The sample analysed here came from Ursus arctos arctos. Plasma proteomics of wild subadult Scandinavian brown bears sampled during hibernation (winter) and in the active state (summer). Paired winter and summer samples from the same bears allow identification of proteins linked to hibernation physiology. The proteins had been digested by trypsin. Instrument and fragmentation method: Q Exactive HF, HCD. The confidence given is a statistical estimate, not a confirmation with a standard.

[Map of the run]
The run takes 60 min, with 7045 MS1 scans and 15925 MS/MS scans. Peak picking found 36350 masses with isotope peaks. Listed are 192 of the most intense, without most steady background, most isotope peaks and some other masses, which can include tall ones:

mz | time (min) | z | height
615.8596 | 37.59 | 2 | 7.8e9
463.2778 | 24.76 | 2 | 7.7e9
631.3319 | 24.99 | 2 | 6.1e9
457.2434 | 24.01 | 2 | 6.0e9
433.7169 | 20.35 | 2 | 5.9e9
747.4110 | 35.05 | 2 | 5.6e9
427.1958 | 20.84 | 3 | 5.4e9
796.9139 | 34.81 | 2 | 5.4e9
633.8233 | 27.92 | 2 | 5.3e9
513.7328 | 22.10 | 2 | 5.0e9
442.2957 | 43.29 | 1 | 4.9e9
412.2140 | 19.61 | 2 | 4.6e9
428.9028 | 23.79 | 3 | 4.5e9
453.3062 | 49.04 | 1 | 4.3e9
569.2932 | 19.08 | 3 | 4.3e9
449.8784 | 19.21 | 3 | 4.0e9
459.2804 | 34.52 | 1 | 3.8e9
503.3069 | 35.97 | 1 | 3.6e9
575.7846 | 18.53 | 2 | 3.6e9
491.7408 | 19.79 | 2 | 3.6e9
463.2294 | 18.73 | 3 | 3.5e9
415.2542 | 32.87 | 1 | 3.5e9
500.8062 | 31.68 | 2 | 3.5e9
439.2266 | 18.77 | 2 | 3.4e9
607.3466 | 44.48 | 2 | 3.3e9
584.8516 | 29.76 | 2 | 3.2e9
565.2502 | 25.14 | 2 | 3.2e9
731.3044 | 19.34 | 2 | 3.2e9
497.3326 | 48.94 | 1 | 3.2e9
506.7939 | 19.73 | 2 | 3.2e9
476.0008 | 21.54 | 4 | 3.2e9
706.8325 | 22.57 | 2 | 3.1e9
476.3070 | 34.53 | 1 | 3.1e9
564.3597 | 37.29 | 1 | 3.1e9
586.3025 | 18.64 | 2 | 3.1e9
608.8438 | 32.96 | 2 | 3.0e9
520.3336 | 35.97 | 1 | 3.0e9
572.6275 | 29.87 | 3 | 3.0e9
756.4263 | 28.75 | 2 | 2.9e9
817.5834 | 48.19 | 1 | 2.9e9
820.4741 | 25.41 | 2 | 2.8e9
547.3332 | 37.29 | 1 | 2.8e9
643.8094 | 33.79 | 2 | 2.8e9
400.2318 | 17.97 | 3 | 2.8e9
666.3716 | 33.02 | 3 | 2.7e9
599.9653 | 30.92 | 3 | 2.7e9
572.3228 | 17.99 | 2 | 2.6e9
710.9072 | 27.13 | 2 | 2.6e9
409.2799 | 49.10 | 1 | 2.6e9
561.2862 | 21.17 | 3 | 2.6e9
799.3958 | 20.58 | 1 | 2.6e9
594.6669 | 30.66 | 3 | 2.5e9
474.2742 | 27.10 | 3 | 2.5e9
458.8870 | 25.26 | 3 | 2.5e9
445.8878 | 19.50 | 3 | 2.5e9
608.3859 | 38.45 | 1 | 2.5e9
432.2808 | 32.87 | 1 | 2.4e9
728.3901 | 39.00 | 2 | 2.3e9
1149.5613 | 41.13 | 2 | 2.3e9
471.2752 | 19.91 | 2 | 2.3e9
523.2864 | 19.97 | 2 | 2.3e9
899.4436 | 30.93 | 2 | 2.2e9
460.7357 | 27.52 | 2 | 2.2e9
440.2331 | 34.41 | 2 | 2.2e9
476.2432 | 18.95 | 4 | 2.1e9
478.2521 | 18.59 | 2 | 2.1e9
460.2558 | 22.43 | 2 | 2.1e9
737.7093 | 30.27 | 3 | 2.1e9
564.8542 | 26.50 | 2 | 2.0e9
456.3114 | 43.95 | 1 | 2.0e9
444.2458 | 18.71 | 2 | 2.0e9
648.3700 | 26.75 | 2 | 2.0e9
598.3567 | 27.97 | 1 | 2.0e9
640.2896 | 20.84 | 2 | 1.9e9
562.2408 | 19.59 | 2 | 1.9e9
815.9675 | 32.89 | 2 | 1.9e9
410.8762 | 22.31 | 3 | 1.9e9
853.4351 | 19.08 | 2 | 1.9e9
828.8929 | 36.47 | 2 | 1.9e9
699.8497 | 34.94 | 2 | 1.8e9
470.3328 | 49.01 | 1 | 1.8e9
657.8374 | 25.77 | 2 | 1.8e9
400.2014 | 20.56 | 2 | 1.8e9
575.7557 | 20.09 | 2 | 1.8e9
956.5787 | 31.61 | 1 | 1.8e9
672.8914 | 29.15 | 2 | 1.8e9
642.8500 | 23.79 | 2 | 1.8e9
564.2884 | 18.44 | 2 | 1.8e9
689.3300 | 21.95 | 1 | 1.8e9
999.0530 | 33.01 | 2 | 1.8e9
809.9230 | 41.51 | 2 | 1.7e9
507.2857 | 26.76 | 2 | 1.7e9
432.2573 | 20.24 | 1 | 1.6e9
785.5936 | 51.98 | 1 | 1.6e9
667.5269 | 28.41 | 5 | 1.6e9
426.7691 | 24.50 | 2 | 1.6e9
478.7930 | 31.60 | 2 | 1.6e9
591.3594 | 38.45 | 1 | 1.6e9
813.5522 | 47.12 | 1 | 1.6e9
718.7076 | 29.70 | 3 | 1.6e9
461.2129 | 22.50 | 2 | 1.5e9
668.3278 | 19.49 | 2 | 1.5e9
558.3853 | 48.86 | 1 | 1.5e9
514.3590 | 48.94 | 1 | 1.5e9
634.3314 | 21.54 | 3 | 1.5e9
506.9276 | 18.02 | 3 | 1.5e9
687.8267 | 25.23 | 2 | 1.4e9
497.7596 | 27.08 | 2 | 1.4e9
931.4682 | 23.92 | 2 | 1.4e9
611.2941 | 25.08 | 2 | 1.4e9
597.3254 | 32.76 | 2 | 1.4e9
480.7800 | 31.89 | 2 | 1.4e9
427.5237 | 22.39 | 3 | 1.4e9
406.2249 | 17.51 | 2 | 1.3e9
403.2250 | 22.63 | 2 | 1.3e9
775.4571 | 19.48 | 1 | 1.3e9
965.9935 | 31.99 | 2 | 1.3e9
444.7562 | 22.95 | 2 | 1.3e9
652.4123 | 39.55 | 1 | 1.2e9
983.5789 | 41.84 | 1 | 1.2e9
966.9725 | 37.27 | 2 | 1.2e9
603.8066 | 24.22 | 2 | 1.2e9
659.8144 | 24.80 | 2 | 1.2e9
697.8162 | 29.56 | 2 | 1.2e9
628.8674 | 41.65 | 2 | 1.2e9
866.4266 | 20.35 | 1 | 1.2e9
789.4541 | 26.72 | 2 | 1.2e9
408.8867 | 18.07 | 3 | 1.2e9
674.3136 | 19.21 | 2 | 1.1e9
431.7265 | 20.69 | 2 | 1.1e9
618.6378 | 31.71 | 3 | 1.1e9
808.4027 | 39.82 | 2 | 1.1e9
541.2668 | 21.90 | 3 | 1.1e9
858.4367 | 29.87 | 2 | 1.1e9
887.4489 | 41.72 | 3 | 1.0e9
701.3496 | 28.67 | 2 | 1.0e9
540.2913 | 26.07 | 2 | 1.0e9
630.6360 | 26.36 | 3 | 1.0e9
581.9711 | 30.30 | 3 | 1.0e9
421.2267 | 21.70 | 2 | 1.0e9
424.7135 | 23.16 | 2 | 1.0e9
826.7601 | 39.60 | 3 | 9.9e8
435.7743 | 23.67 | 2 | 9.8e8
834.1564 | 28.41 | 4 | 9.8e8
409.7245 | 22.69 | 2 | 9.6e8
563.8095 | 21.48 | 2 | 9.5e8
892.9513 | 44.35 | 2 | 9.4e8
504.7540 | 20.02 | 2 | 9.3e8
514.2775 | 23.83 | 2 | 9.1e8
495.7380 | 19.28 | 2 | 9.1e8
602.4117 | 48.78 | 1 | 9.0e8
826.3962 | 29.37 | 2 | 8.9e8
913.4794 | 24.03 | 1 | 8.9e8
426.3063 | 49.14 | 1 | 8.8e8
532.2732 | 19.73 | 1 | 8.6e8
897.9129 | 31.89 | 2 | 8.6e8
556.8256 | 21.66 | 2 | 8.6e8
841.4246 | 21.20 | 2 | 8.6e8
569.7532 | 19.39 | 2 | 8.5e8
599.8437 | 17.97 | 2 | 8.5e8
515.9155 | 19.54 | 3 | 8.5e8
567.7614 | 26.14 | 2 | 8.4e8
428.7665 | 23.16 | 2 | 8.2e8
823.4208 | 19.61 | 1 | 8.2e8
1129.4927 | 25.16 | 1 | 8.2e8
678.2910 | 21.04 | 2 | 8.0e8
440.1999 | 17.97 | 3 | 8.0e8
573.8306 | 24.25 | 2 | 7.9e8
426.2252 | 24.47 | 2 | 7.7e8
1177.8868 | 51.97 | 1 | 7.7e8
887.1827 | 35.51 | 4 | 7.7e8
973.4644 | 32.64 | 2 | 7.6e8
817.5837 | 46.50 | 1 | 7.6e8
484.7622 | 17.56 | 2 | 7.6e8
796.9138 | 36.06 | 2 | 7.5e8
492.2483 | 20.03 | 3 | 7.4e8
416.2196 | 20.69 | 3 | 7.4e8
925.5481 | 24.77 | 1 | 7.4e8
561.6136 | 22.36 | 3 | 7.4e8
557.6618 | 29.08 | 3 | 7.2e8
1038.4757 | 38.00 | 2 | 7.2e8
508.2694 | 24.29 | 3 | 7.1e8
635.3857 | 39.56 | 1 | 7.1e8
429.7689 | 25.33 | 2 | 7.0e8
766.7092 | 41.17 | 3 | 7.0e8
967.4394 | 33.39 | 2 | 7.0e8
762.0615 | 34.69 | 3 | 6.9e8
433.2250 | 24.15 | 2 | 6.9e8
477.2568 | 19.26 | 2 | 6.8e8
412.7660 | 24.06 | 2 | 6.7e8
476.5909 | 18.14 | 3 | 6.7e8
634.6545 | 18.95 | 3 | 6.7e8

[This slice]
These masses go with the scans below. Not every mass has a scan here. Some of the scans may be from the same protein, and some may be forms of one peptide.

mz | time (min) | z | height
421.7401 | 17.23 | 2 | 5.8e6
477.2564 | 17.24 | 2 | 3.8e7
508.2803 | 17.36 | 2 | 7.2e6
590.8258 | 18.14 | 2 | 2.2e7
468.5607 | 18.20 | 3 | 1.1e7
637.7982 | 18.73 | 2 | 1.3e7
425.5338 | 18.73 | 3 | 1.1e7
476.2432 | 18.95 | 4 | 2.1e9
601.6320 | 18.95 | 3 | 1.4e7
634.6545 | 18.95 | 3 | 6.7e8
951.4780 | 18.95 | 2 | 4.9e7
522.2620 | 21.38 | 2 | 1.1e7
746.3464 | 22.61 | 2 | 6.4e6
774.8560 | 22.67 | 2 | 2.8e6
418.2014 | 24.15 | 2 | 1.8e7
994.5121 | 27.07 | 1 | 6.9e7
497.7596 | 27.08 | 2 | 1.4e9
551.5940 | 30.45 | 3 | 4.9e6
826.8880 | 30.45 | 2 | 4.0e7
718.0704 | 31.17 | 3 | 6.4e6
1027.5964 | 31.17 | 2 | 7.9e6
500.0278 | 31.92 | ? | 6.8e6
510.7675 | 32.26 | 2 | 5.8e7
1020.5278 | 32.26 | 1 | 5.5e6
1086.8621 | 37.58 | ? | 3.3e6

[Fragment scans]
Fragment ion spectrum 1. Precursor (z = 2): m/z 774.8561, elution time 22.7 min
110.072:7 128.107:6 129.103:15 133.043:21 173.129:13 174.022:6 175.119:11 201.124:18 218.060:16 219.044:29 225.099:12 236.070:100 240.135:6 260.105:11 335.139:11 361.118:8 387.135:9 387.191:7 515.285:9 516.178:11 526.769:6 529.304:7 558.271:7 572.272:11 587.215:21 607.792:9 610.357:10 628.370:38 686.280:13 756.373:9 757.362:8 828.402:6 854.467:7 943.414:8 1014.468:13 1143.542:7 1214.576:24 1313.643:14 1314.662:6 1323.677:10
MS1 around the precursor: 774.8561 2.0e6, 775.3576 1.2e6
Peak labels: [(236.070, "y2"), (335.139, "y3"), (201.124, "b2"), (387.191, "b4"), (515.285, "b5"), (628.370, "b6"), (854.467, "b8"), (1143.542, "b10"), (572.272, "b10++"), (1214.576, "b11"), (607.792, "b11++"), (1313.643, "b12"), (218.060, "y2-H2O"), (240.135, "b3-H2O"), (610.357, "b6-H2O"), (173.129, "a2"), (260.105, "int VC(+57.02)"), (361.118, "int C(+57.02)EA"), (387.135, "int PEC(+57.02)"), (516.178, "int PEC(+57.02)E"), (587.215, "int PEC(+57.02)EA"), (686.280, "int PEC(+57.02)EAV"), (133.043, "immonium C(cam)")]
ID: VTGEKLPEC(+57.02)EAVC(+57.02)G (prob. 99%)
Source protein: Haptoglobin (A0A452S2W8, Ursus americanus)

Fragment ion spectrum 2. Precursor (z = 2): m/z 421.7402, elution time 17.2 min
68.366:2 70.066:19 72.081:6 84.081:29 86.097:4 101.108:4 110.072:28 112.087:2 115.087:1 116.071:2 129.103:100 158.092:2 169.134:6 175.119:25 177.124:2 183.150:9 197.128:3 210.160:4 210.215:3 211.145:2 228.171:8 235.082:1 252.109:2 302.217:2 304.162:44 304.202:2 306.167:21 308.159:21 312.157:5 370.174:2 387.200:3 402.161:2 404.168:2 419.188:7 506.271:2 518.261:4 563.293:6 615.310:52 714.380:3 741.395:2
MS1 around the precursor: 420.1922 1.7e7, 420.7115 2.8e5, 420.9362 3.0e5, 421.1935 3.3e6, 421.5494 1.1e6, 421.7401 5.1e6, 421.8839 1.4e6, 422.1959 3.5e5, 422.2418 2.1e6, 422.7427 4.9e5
Peak labels: [(175.119, "y1"), (304.162, "y2"), (419.188, "y3"), (518.261, "y4"), (615.310, "y5"), (308.159, "y5++"), (714.380, "y6"), (228.171, "b2"), (158.092, "y1-NH3"), (402.161, "y3-NH3"), (210.160, "b2-H2O"), (211.145, "b2-NH3"), (101.108, "a1"), (169.134, "int VP-CO"), (197.128, "int VP"), (312.157, "int PVD"), (70.066, "immonium P"), (72.081, "immonium V"), (84.081, "immonium K-NH3"), (112.087, "immonium R-NH3")]
ID: KVPVDER (prob. 99%)
Source protein: Haptoglobin (A0A452S2W8, Ursus americanus)

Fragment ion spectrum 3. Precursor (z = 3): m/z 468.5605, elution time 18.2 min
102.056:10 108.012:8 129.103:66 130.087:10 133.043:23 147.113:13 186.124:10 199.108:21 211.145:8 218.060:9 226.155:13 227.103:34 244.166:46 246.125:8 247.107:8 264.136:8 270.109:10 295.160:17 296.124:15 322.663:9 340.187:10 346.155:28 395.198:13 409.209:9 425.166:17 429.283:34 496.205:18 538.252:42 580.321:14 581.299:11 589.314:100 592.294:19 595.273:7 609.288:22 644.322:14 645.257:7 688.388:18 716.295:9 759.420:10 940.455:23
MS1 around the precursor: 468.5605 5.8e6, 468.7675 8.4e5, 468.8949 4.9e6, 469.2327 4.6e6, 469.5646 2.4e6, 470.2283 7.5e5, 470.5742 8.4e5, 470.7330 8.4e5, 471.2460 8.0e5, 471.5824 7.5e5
Peak labels: none made
ID: unknown

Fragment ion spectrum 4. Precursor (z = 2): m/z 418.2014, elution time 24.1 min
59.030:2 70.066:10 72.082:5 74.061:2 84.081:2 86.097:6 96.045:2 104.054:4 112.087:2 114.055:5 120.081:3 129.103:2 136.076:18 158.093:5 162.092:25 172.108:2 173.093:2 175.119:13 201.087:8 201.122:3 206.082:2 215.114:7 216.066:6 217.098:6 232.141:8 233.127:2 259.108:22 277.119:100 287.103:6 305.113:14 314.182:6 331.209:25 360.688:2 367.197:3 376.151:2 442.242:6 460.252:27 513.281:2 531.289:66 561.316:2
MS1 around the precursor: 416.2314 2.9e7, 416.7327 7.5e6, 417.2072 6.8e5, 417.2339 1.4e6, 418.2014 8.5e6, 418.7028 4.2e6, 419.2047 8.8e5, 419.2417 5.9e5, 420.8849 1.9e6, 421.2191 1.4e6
Peak labels: [(175.119, "y1"), (232.141, "y2"), (331.209, "y3"), (460.252, "y4"), (531.289, "y5"), (305.113, "b2"), (376.151, "b3"), (158.093, "y1-NH3"), (215.114, "y2-NH3"), (314.182, "y3-NH3"), (442.242, "y4-H2O"), (513.281, "y5-H2O"), (287.103, "b2-H2O"), (114.055, "a1"), (277.119, "a2"), (173.093, "int AE-CO"), (201.087, "int AE"), (72.082, "immonium V"), (112.087, "immonium R-NH3"), (136.076, "immonium Y")]
ID: (+26.02)-DYAEVGR (prob. 75%)
Source protein: Haptoglobin (A0A452S2W8, Ursus americanus), if the peptide is right

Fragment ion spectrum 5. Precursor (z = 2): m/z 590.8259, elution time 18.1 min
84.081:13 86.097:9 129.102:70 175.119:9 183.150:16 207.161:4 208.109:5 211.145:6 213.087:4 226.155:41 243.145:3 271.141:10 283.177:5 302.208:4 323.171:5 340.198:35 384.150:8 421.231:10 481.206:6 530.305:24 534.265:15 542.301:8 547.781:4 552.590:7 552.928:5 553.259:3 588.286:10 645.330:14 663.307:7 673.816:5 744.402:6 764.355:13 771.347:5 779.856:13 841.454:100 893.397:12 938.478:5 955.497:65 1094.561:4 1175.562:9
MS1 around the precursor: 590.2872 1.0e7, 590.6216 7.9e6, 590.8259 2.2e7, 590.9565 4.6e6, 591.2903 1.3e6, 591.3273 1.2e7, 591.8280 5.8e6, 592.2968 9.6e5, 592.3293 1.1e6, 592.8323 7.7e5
Peak labels: [(175.119, "y1"), (530.305, "y4"), (645.330, "y5"), (323.171, "y5++"), (744.402, "y6"), (841.454, "y7"), (421.231, "y7++"), (955.497, "y8"), (542.301, "y9++"), (226.155, "b2"), (340.198, "b3"), (938.478, "y8-NH3"), (243.145, "int KN"), (84.081, "immonium K-NH3")]
ID: PKNPVDQVQR (prob. 99%)
Source protein: Haptoglobin (A0A452S2W8, Ursus americanus)

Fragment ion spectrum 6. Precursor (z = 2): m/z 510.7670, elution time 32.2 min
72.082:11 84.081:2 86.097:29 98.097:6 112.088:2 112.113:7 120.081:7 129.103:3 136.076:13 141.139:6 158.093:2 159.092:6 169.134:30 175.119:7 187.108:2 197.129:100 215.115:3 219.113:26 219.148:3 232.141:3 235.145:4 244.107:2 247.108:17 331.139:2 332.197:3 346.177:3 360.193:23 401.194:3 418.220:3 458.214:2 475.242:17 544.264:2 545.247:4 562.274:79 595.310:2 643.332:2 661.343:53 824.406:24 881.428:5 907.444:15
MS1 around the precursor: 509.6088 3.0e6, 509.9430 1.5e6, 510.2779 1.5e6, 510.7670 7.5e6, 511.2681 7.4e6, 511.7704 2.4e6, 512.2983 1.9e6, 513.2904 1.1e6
Peak labels: [(175.119, "y1"), (232.141, "y2"), (418.220, "y3"), (475.242, "y4"), (562.274, "y5"), (661.343, "y6"), (824.406, "y7"), (881.428, "y8"), (197.129, "b2"), (360.193, "b3"), (158.093, "y1-NH3"), (215.115, "y2-NH3"), (401.194, "y3-NH3"), (458.214, "y4-NH3"), (544.264, "y5-H2O"), (545.247, "y5-NH3"), (643.332, "y6-H2O"), (112.113, "a1"), (169.134, "a2"), (332.197, "a3"), (187.108, "int VS"), (244.107, "int GW"), (331.139, "int SGW"), (72.082, "immonium V"), (86.097, "immonium L/I"), (112.088, "immonium R-NH3"), (136.076, "immonium Y"), (159.092, "immonium W")]
ID: (+26.02)-IGYVSGWGR (prob. 90%)
Source protein: Haptoglobin (A0A452S2W8, Ursus americanus)

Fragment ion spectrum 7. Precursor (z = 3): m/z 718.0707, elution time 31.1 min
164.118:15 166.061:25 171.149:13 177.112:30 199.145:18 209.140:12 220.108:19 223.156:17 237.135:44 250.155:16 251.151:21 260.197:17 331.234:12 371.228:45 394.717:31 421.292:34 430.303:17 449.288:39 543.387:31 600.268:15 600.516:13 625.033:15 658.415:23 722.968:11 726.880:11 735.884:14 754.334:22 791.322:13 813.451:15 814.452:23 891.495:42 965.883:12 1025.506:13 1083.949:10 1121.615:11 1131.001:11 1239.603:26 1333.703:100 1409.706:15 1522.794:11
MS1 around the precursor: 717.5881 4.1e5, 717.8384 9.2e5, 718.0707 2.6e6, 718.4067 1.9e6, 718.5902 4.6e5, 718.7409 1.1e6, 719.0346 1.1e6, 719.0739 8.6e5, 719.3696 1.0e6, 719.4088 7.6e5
Peak labels: [(260.197, "y2"), (430.303, "y4"), (543.387, "y5"), (658.415, "y6"), (1121.615, "y10"), (1333.703, "y12"), (735.884, "y13++"), (891.495, "y16++"), (371.228, "b3"), (726.880, "y13-H2O++"), (177.112, "b3-H2O++"), (449.288, "int VVLH")]
ID: IEKVVLHPDYSNVDIGLIK (prob. 90%)
Source protein: Haptoglobin (A0A452S2W8, Ursus americanus)

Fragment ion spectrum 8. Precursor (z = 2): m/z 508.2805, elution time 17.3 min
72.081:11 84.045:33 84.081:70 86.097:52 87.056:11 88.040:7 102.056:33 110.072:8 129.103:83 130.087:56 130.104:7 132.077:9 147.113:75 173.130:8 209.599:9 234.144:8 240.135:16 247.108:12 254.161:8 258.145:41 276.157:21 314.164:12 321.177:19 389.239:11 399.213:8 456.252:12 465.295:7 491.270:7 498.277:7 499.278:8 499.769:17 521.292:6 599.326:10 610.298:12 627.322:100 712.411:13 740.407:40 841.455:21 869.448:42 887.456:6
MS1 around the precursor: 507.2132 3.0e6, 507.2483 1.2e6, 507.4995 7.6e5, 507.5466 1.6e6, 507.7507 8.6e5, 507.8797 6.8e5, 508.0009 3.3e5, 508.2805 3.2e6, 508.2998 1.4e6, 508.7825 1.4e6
Peak labels: [(147.113, "y1"), (276.157, "y2"), (389.239, "y3"), (399.213, "b3"), (498.277, "b4"), (627.322, "b5"), (314.164, "b5++"), (740.407, "b6"), (869.448, "b7"), (129.103, "y1-H2O"), (130.087, "y1-NH3"), (258.145, "y2-H2O"), (610.298, "b5-NH3"), (87.056, "a1"), (599.326, "a5"), (712.411, "a6"), (841.455, "a7"), (499.278, "p-H2O++"), (499.769, "p-NH3++"), (72.081, "immonium V"), (84.045, "immonium E-H2O"), (84.081, "immonium K-NH3"), (86.097, "immonium L/I"), (102.056, "immonium E"), (130.104, "y1-H2O 13C")]
ID: NQRVEIEK (prob. 99%)
Source protein: Haptoglobin (A0A452S2W8, Ursus americanus)

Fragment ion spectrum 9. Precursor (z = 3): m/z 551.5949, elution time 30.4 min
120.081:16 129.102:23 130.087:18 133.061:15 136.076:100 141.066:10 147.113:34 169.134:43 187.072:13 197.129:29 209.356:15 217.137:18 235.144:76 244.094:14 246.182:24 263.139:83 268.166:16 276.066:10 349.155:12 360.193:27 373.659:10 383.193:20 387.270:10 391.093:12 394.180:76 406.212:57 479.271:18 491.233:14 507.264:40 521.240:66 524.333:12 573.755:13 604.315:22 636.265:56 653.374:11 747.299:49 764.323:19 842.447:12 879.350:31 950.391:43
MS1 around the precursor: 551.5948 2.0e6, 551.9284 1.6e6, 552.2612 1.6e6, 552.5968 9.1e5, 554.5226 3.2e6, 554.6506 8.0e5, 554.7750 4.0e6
Peak labels: [(147.113, "y1"), (246.182, "y2"), (406.212, "y3"), (521.240, "y4"), (636.265, "y5"), (764.323, "y6"), (879.350, "y7"), (950.391, "y8"), (573.755, "y10++"), (263.139, "b2"), (394.180, "b3"), (507.264, "b4"), (604.315, "b5"), (129.102, "y1-H2O"), (130.087, "y1-NH3"), (747.299, "y6-NH3"), (373.659, "y6-H2O++"), (235.144, "a2"), (479.271, "a4"), (169.134, "int PV-CO"), (187.072, "int AD"), (197.129, "int PV"), (244.094, "int DQ"), (268.166, "int PVA"), (276.066, "int N(+0.98)C(+57.02)"), (383.193, "int PVAD"), (391.093, "int DN(+0.98)C(+57.02)"), (136.076, "immonium Y")]
ID: YVMLPVADQDN(+0.98)C(+57.02)VK (prob. 99%)
Source protein: Haptoglobin (A0A452S2W8, Ursus americanus)

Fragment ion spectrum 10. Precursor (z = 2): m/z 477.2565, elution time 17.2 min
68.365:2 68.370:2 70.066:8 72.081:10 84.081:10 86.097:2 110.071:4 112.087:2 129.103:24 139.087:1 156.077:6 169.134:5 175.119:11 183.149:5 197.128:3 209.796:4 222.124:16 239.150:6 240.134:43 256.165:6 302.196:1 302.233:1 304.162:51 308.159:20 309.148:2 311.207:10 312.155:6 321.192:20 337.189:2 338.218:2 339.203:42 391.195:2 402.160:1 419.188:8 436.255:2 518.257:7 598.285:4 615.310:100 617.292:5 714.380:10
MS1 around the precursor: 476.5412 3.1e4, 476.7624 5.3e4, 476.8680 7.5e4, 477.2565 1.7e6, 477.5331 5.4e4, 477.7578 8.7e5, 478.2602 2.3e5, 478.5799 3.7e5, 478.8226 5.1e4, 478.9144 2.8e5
Against scan 2, the neutral mass is about 111.03 Da heavier. The two peak together, so the shorter may have broken off the longer in the ion source. Shared peaks include scan 2's y1, y2, y3, y4, y5, y5++ and y6. Moved by the same mass: that scan's b2 to 339.203 (b3 here).
Peak labels: [(175.119, "y1"), (304.162, "y2"), (419.188, "y3"), (518.257, "y4"), (615.310, "y5"), (308.159, "y5++"), (714.380, "y6"), (240.134, "b2"), (339.203, "b3"), (436.255, "b4"), (402.160, "y3-NH3"), (598.285, "y5-NH3"), (222.124, "b2-H2O"), (321.192, "b3-H2O"), (311.207, "a3"), (169.134, "int VP-CO"), (197.128, "int VP"), (312.155, "int PVD"), (70.066, "immonium P"), (72.081, "immonium V"), (84.081, "immonium K-NH3"), (112.087, "immonium R-NH3")]
ID: (-17.03)-QKVPVDER (prob. 99%)
Source protein: Haptoglobin (A0A452S2W8, Ursus americanus)

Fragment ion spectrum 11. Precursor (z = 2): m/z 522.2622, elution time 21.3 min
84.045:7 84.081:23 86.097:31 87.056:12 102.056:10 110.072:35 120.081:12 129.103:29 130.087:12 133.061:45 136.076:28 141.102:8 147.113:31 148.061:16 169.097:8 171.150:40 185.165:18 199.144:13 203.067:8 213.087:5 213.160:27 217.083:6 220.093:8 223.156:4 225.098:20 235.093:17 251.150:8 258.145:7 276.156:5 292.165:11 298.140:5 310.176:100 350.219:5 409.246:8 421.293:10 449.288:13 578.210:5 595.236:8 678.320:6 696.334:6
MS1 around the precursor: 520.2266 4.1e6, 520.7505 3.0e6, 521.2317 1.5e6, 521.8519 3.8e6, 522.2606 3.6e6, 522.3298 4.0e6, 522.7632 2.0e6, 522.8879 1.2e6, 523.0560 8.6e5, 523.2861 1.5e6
Peak labels: [(133.061, "y1"), (220.093, "y2"), (595.236, "y5"), (199.144, "b2"), (449.288, "b4"), (203.067, "y2-NH3"), (578.210, "y5-NH3"), (171.150, "a2"), (421.293, "a4"), (350.219, "int VLH"), (86.097, "immonium L/I"), (87.056, "immonium N"), (110.072, "immonium H"), (136.076, "immonium Y")]
ID: VVLHPDYSN (prob. 98%)
Source protein: Haptoglobin (A0A452S2W8, Ursus americanus)

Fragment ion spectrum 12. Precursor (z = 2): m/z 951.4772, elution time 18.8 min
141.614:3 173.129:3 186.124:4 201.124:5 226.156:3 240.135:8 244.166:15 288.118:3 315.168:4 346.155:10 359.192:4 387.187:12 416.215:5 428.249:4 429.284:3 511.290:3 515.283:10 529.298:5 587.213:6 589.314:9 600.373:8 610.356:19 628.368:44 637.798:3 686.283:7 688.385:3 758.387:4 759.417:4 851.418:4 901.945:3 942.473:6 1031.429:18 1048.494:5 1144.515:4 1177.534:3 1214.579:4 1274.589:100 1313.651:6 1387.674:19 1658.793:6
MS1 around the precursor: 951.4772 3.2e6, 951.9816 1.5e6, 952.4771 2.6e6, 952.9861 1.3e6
Relative to scan 1, the neutral mass is about 353.24 Da heavier. Recurring here: scan 1's b2, b4, b5, b6, b11 and b12. Shifted by that mass: scan 1's y2 to 589.314 (y5 here), y3 to 688.385 (y6 here).
Peak labels: [(244.166, "y2"), (429.284, "y4"), (589.314, "y5"), (688.385, "y6"), (759.417, "y7"), (1048.494, "y9"), (1177.534, "y10"), (1274.589, "y11"), (637.798, "y11++"), (1387.674, "y12"), (758.387, "y13++"), (851.418, "y15++"), (901.945, "y16++"), (201.124, "b2"), (387.187, "b4"), (515.283, "b5"), (628.368, "b6"), (1214.579, "b11"), (1313.651, "b12"), (1658.793, "b15"), (226.156, "y2-H2O"), (240.135, "b3-H2O"), (610.356, "b6-H2O"), (173.129, "a2"), (359.192, "a4"), (600.373, "a6"), (942.473, "p-H2O++"), (186.124, "int GK"), (288.118, "int TGE"), (315.168, "int GEK"), (346.155, "int C(+57.02)GK"), (416.215, "int TGEK"), (428.249, "int GEKL"), (587.213, "int PEC(+57.02)EA"), (686.283, "int PEC(+57.02)EAV")]
ID: VTGEKLPEC(+57.02)EAVC(+57.02)GKPK (prob. 99%)
Source protein: Haptoglobin (A0A452S2W8, Ursus americanus)

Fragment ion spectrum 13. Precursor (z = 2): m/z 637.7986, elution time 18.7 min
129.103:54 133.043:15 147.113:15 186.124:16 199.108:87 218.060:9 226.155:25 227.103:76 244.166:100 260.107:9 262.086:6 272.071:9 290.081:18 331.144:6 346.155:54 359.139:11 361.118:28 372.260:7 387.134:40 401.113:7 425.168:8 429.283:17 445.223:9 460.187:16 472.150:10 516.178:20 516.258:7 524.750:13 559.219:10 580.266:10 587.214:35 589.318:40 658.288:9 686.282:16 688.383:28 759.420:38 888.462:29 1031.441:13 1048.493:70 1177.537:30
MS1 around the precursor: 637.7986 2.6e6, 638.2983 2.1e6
Compared with scan 12, this peptide measures about 627.36 Da lighter. Shared peaks include that scan's y2, y4, y5, y6, y7, y9 and y10. Moved by the same mass: that scan's b11 to 587.214 (b5 here), b12 to 686.282 (b6 here).
Peak labels: [(147.113, "y1"), (244.166, "y2"), (372.260, "y3"), (429.283, "y4"), (589.318, "y5"), (688.383, "y6"), (759.420, "y7"), (888.462, "y8"), (1048.493, "y9"), (524.750, "y9++"), (1177.537, "y10"), (227.103, "b2"), (387.134, "b3"), (516.178, "b4"), (587.214, "b5"), (686.282, "b6"), (129.103, "y1-H2O"), (226.155, "y2-H2O"), (580.266, "y10-H2O++"), (199.108, "a2"), (359.139, "a3"), (559.219, "a5"), (658.288, "a6"), (186.124, "int GK"), (218.060, "int C(+57.02)G"), (260.107, "int VC(+57.02)"), (262.086, "int EC(+57.02)-CO"), (272.071, "int EC(+57.02)-H2O"), (290.081, "int EC(+57.02)"), (331.144, "int AVC(+57.02)"), (346.155, "int C(+57.02)GK"), (361.118, "int C(+57.02)EA"), (445.223, "int VC(+57.02)GK"), (460.187, "int C(+57.02)EAV"), (133.043, "immonium C(cam)")]
ID: PEC(+57.02)EAVC(+57.02)GKPK (prob. 99%)
Source protein: Haptoglobin (A0A452S2W8, Ursus americanus)

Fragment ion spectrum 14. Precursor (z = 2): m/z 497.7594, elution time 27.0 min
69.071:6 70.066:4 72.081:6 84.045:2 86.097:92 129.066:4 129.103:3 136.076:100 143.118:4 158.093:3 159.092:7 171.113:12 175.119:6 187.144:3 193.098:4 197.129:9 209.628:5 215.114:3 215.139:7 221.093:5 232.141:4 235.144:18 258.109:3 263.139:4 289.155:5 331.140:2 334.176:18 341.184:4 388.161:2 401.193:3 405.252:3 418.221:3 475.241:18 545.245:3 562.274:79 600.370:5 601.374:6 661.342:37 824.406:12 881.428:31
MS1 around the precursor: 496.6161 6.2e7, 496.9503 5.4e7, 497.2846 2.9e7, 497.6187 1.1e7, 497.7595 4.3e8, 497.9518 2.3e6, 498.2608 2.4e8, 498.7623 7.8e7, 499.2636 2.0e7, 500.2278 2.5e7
Relative to scan 6, this peptide measures about 26.02 Da lighter. Recurring here: that scan's y1, y2, y3, y4, y5, y6, y7 and y8. Shifted by that mass: that scan's b2 to 171.113, b3 to 334.176.
Peak labels: [(175.119, "y1"), (232.141, "y2"), (418.221, "y3"), (475.241, "y4"), (562.274, "y5"), (661.342, "y6"), (824.406, "y7"), (881.428, "y8"), (171.113, "b2"), (334.176, "b3"), (158.093, "y1-NH3"), (215.114, "y2-NH3"), (401.193, "y3-NH3"), (545.245, "y5-NH3"), (143.118, "a2"), (193.098, "int GY-CO"), (221.093, "int GY"), (235.144, "int YV-CO"), (263.139, "int YV"), (331.140, "int SGW"), (388.161, "int SGWG"), (72.081, "immonium V"), (86.097, "immonium L/I"), (136.076, "immonium Y"), (159.092, "immonium W")]
ID: IGYVSGWGR (prob. 99%)
Source protein: Haptoglobin (A0A452S2W8, Ursus americanus)

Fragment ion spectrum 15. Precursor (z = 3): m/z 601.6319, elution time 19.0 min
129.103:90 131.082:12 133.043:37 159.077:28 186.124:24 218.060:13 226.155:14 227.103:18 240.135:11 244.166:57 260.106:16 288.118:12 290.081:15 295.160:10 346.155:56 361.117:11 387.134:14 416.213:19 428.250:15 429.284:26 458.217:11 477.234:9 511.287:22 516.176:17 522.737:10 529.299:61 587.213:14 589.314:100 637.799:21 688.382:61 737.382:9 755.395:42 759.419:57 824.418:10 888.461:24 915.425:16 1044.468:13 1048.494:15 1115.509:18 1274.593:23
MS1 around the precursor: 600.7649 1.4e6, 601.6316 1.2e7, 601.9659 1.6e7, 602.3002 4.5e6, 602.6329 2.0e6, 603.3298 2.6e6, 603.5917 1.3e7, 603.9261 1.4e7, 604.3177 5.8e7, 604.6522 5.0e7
Relative to scan 12, the neutral mass is about 99.07 Da lighter. The two peak together, so the shorter may have broken off the longer in the ion source. Recurring here: that scan's y2, y4, y5, y6, y7, y9, y11 and y11++. Moved by the same mass: scan 12's b4 to 288.118 (b3 here), b5 to 416.213 (b4 here), b6 to 529.299 (b5 here), b11 to 1115.509 (b10 here).
Peak labels: [(244.166, "y2"), (429.284, "y4"), (589.314, "y5"), (295.160, "y5++"), (688.382, "y6"), (759.419, "y7"), (888.461, "y8"), (1048.494, "y9"), (1274.593, "y11"), (637.799, "y11++"), (159.077, "b2"), (288.118, "b3"), (416.213, "b4"), (529.299, "b5"), (755.395, "b7"), (915.425, "b8"), (458.217, "b8++"), (1044.468, "b9"), (522.737, "b9++"), (1115.509, "b10"), (129.103, "y1-H2O"), (226.155, "y2-H2O"), (511.287, "b5-H2O"), (737.382, "b7-H2O"), (131.082, "a2"), (186.124, "int GK"), (218.060, "int C(+57.02)G"), (227.103, "int PE"), (260.106, "int VC(+57.02)"), (290.081, "int EC(+57.02)"), (346.155, "int C(+57.02)GK"), (361.117, "int C(+57.02)EA"), (387.134, "int PEC(+57.02)"), (428.250, "int GEKL"), (516.176, "int PEC(+57.02)E"), (587.213, "int PEC(+57.02)EA"), (133.043, "immonium C(cam)")]
ID: TGEKLPEC(+57.02)EAVC(+57.02)GKPK (prob. 99%)
Source protein: Haptoglobin (A0A452S2W8, Ursus americanus)

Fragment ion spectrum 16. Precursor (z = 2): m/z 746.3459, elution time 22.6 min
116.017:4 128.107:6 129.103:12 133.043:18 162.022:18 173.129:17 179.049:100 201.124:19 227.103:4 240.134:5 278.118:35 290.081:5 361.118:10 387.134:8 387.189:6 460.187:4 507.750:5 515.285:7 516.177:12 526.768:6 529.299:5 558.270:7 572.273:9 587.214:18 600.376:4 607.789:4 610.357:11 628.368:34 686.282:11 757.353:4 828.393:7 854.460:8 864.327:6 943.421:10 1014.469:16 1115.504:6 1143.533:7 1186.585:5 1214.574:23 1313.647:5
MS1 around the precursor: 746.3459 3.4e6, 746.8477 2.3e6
Against scan 1, the neutral mass is about 57.02 Da lighter. Shared peaks include scan 1's b5, b6, b8, b10, b10++, b11, b11++ and b12. Moved by the same mass: that scan's y2 to 179.049 (y1 here), y3 to 278.118 (y2 here).
Peak labels: [(179.049, "y1"), (278.118, "y2"), (864.327, "y7"), (201.124, "b2"), (387.189, "b4"), (515.285, "b5"), (628.368, "b6"), (854.460, "b8"), (507.750, "b9++"), (1143.533, "b10"), (572.273, "b10++"), (1214.574, "b11"), (607.789, "b11++"), (1313.647, "b12"), (460.187, "y4-H2O"), (240.134, "b3-H2O"), (610.357, "b6-H2O"), (173.129, "a2"), (600.376, "a6"), (1186.585, "a11"), (227.103, "int PE"), (290.081, "int EC(+57.02)"), (361.118, "int C(+57.02)EA"), (387.134, "int PEC(+57.02)"), (516.177, "int PEC(+57.02)E"), (587.214, "int PEC(+57.02)EA"), (686.282, "int PEC(+57.02)EAV"), (133.043, "immonium C(cam)")]
ID: VTGEKLPEC(+57.02)EAVC(+57.02) (prob. 99%)
Source protein: Haptoglobin (A0A452S2W8, Ursus americanus)

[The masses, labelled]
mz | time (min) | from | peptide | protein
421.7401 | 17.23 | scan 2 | KVPVDER | Haptoglobin (A0A452S2W8)
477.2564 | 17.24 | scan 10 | (-17.03)-QKVPVDER | Haptoglobin (A0A452S2W8)
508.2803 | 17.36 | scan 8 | NQRVEIEK | Haptoglobin (A0A452S2W8)
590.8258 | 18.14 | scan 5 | PKNPVDQVQR | Haptoglobin (A0A452S2W8)
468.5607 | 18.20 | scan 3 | no label | -
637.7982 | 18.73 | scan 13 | PEC(+57.02)EAVC(+57.02)GKPK | Haptoglobin (A0A452S2W8)
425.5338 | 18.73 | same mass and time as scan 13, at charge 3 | PEC(+57.02)EAVC(+57.02)GKPK | Haptoglobin (A0A452S2W8)
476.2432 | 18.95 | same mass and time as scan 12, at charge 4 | VTGEKLPEC(+57.02)EAVC(+57.02)GKPK | Haptoglobin (A0A452S2W8)
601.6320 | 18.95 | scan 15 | TGEKLPEC(+57.02)EAVC(+57.02)GKPK | Haptoglobin (A0A452S2W8)
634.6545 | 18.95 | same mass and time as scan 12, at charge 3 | VTGEKLPEC(+57.02)EAVC(+57.02)GKPK | Haptoglobin (A0A452S2W8)
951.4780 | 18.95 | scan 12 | VTGEKLPEC(+57.02)EAVC(+57.02)GKPK | Haptoglobin (A0A452S2W8)
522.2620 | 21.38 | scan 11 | VVLHPDYSN | Haptoglobin (A0A452S2W8)
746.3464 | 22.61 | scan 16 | VTGEKLPEC(+57.02)EAVC(+57.02) | Haptoglobin (A0A452S2W8)
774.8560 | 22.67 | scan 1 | VTGEKLPEC(+57.02)EAVC(+57.02)G | Haptoglobin (A0A452S2W8)
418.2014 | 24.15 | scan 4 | (+26.02)-DYAEVGR (uncertain) | Haptoglobin (A0A452S2W8), if the peptide is right
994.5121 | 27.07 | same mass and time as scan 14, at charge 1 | IGYVSGWGR | Haptoglobin (A0A452S2W8)
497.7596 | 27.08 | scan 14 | IGYVSGWGR | Haptoglobin (A0A452S2W8)
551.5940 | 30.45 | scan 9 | YVMLPVADQDN(+0.98)C(+57.02)VK | Haptoglobin (A0A452S2W8)
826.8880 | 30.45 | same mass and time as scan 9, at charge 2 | YVMLPVADQDN(+0.98)C(+57.02)VK | Haptoglobin (A0A452S2W8)
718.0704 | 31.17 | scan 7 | IEKVVLHPDYSNVDIGLIK | Haptoglobin (A0A452S2W8)
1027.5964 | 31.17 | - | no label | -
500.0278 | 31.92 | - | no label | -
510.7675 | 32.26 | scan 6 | (+26.02)-IGYVSGWGR | Haptoglobin (A0A452S2W8)
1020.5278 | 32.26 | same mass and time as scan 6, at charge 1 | (+26.02)-IGYVSGWGR | Haptoglobin (A0A452S2W8)
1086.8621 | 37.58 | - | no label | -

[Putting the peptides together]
- Scans 1, 2, 5, 6, 7, 8, 9, 10, 11, 12, 13, 14, 15 and 16: 13 peptides of Haptoglobin (A0A452S2W8, Ursus americanus). These scans cover residues 77-101, 168-191, 194-201, 218-226 and 238-251 of its 346 residues. Scan 4 may belong here too.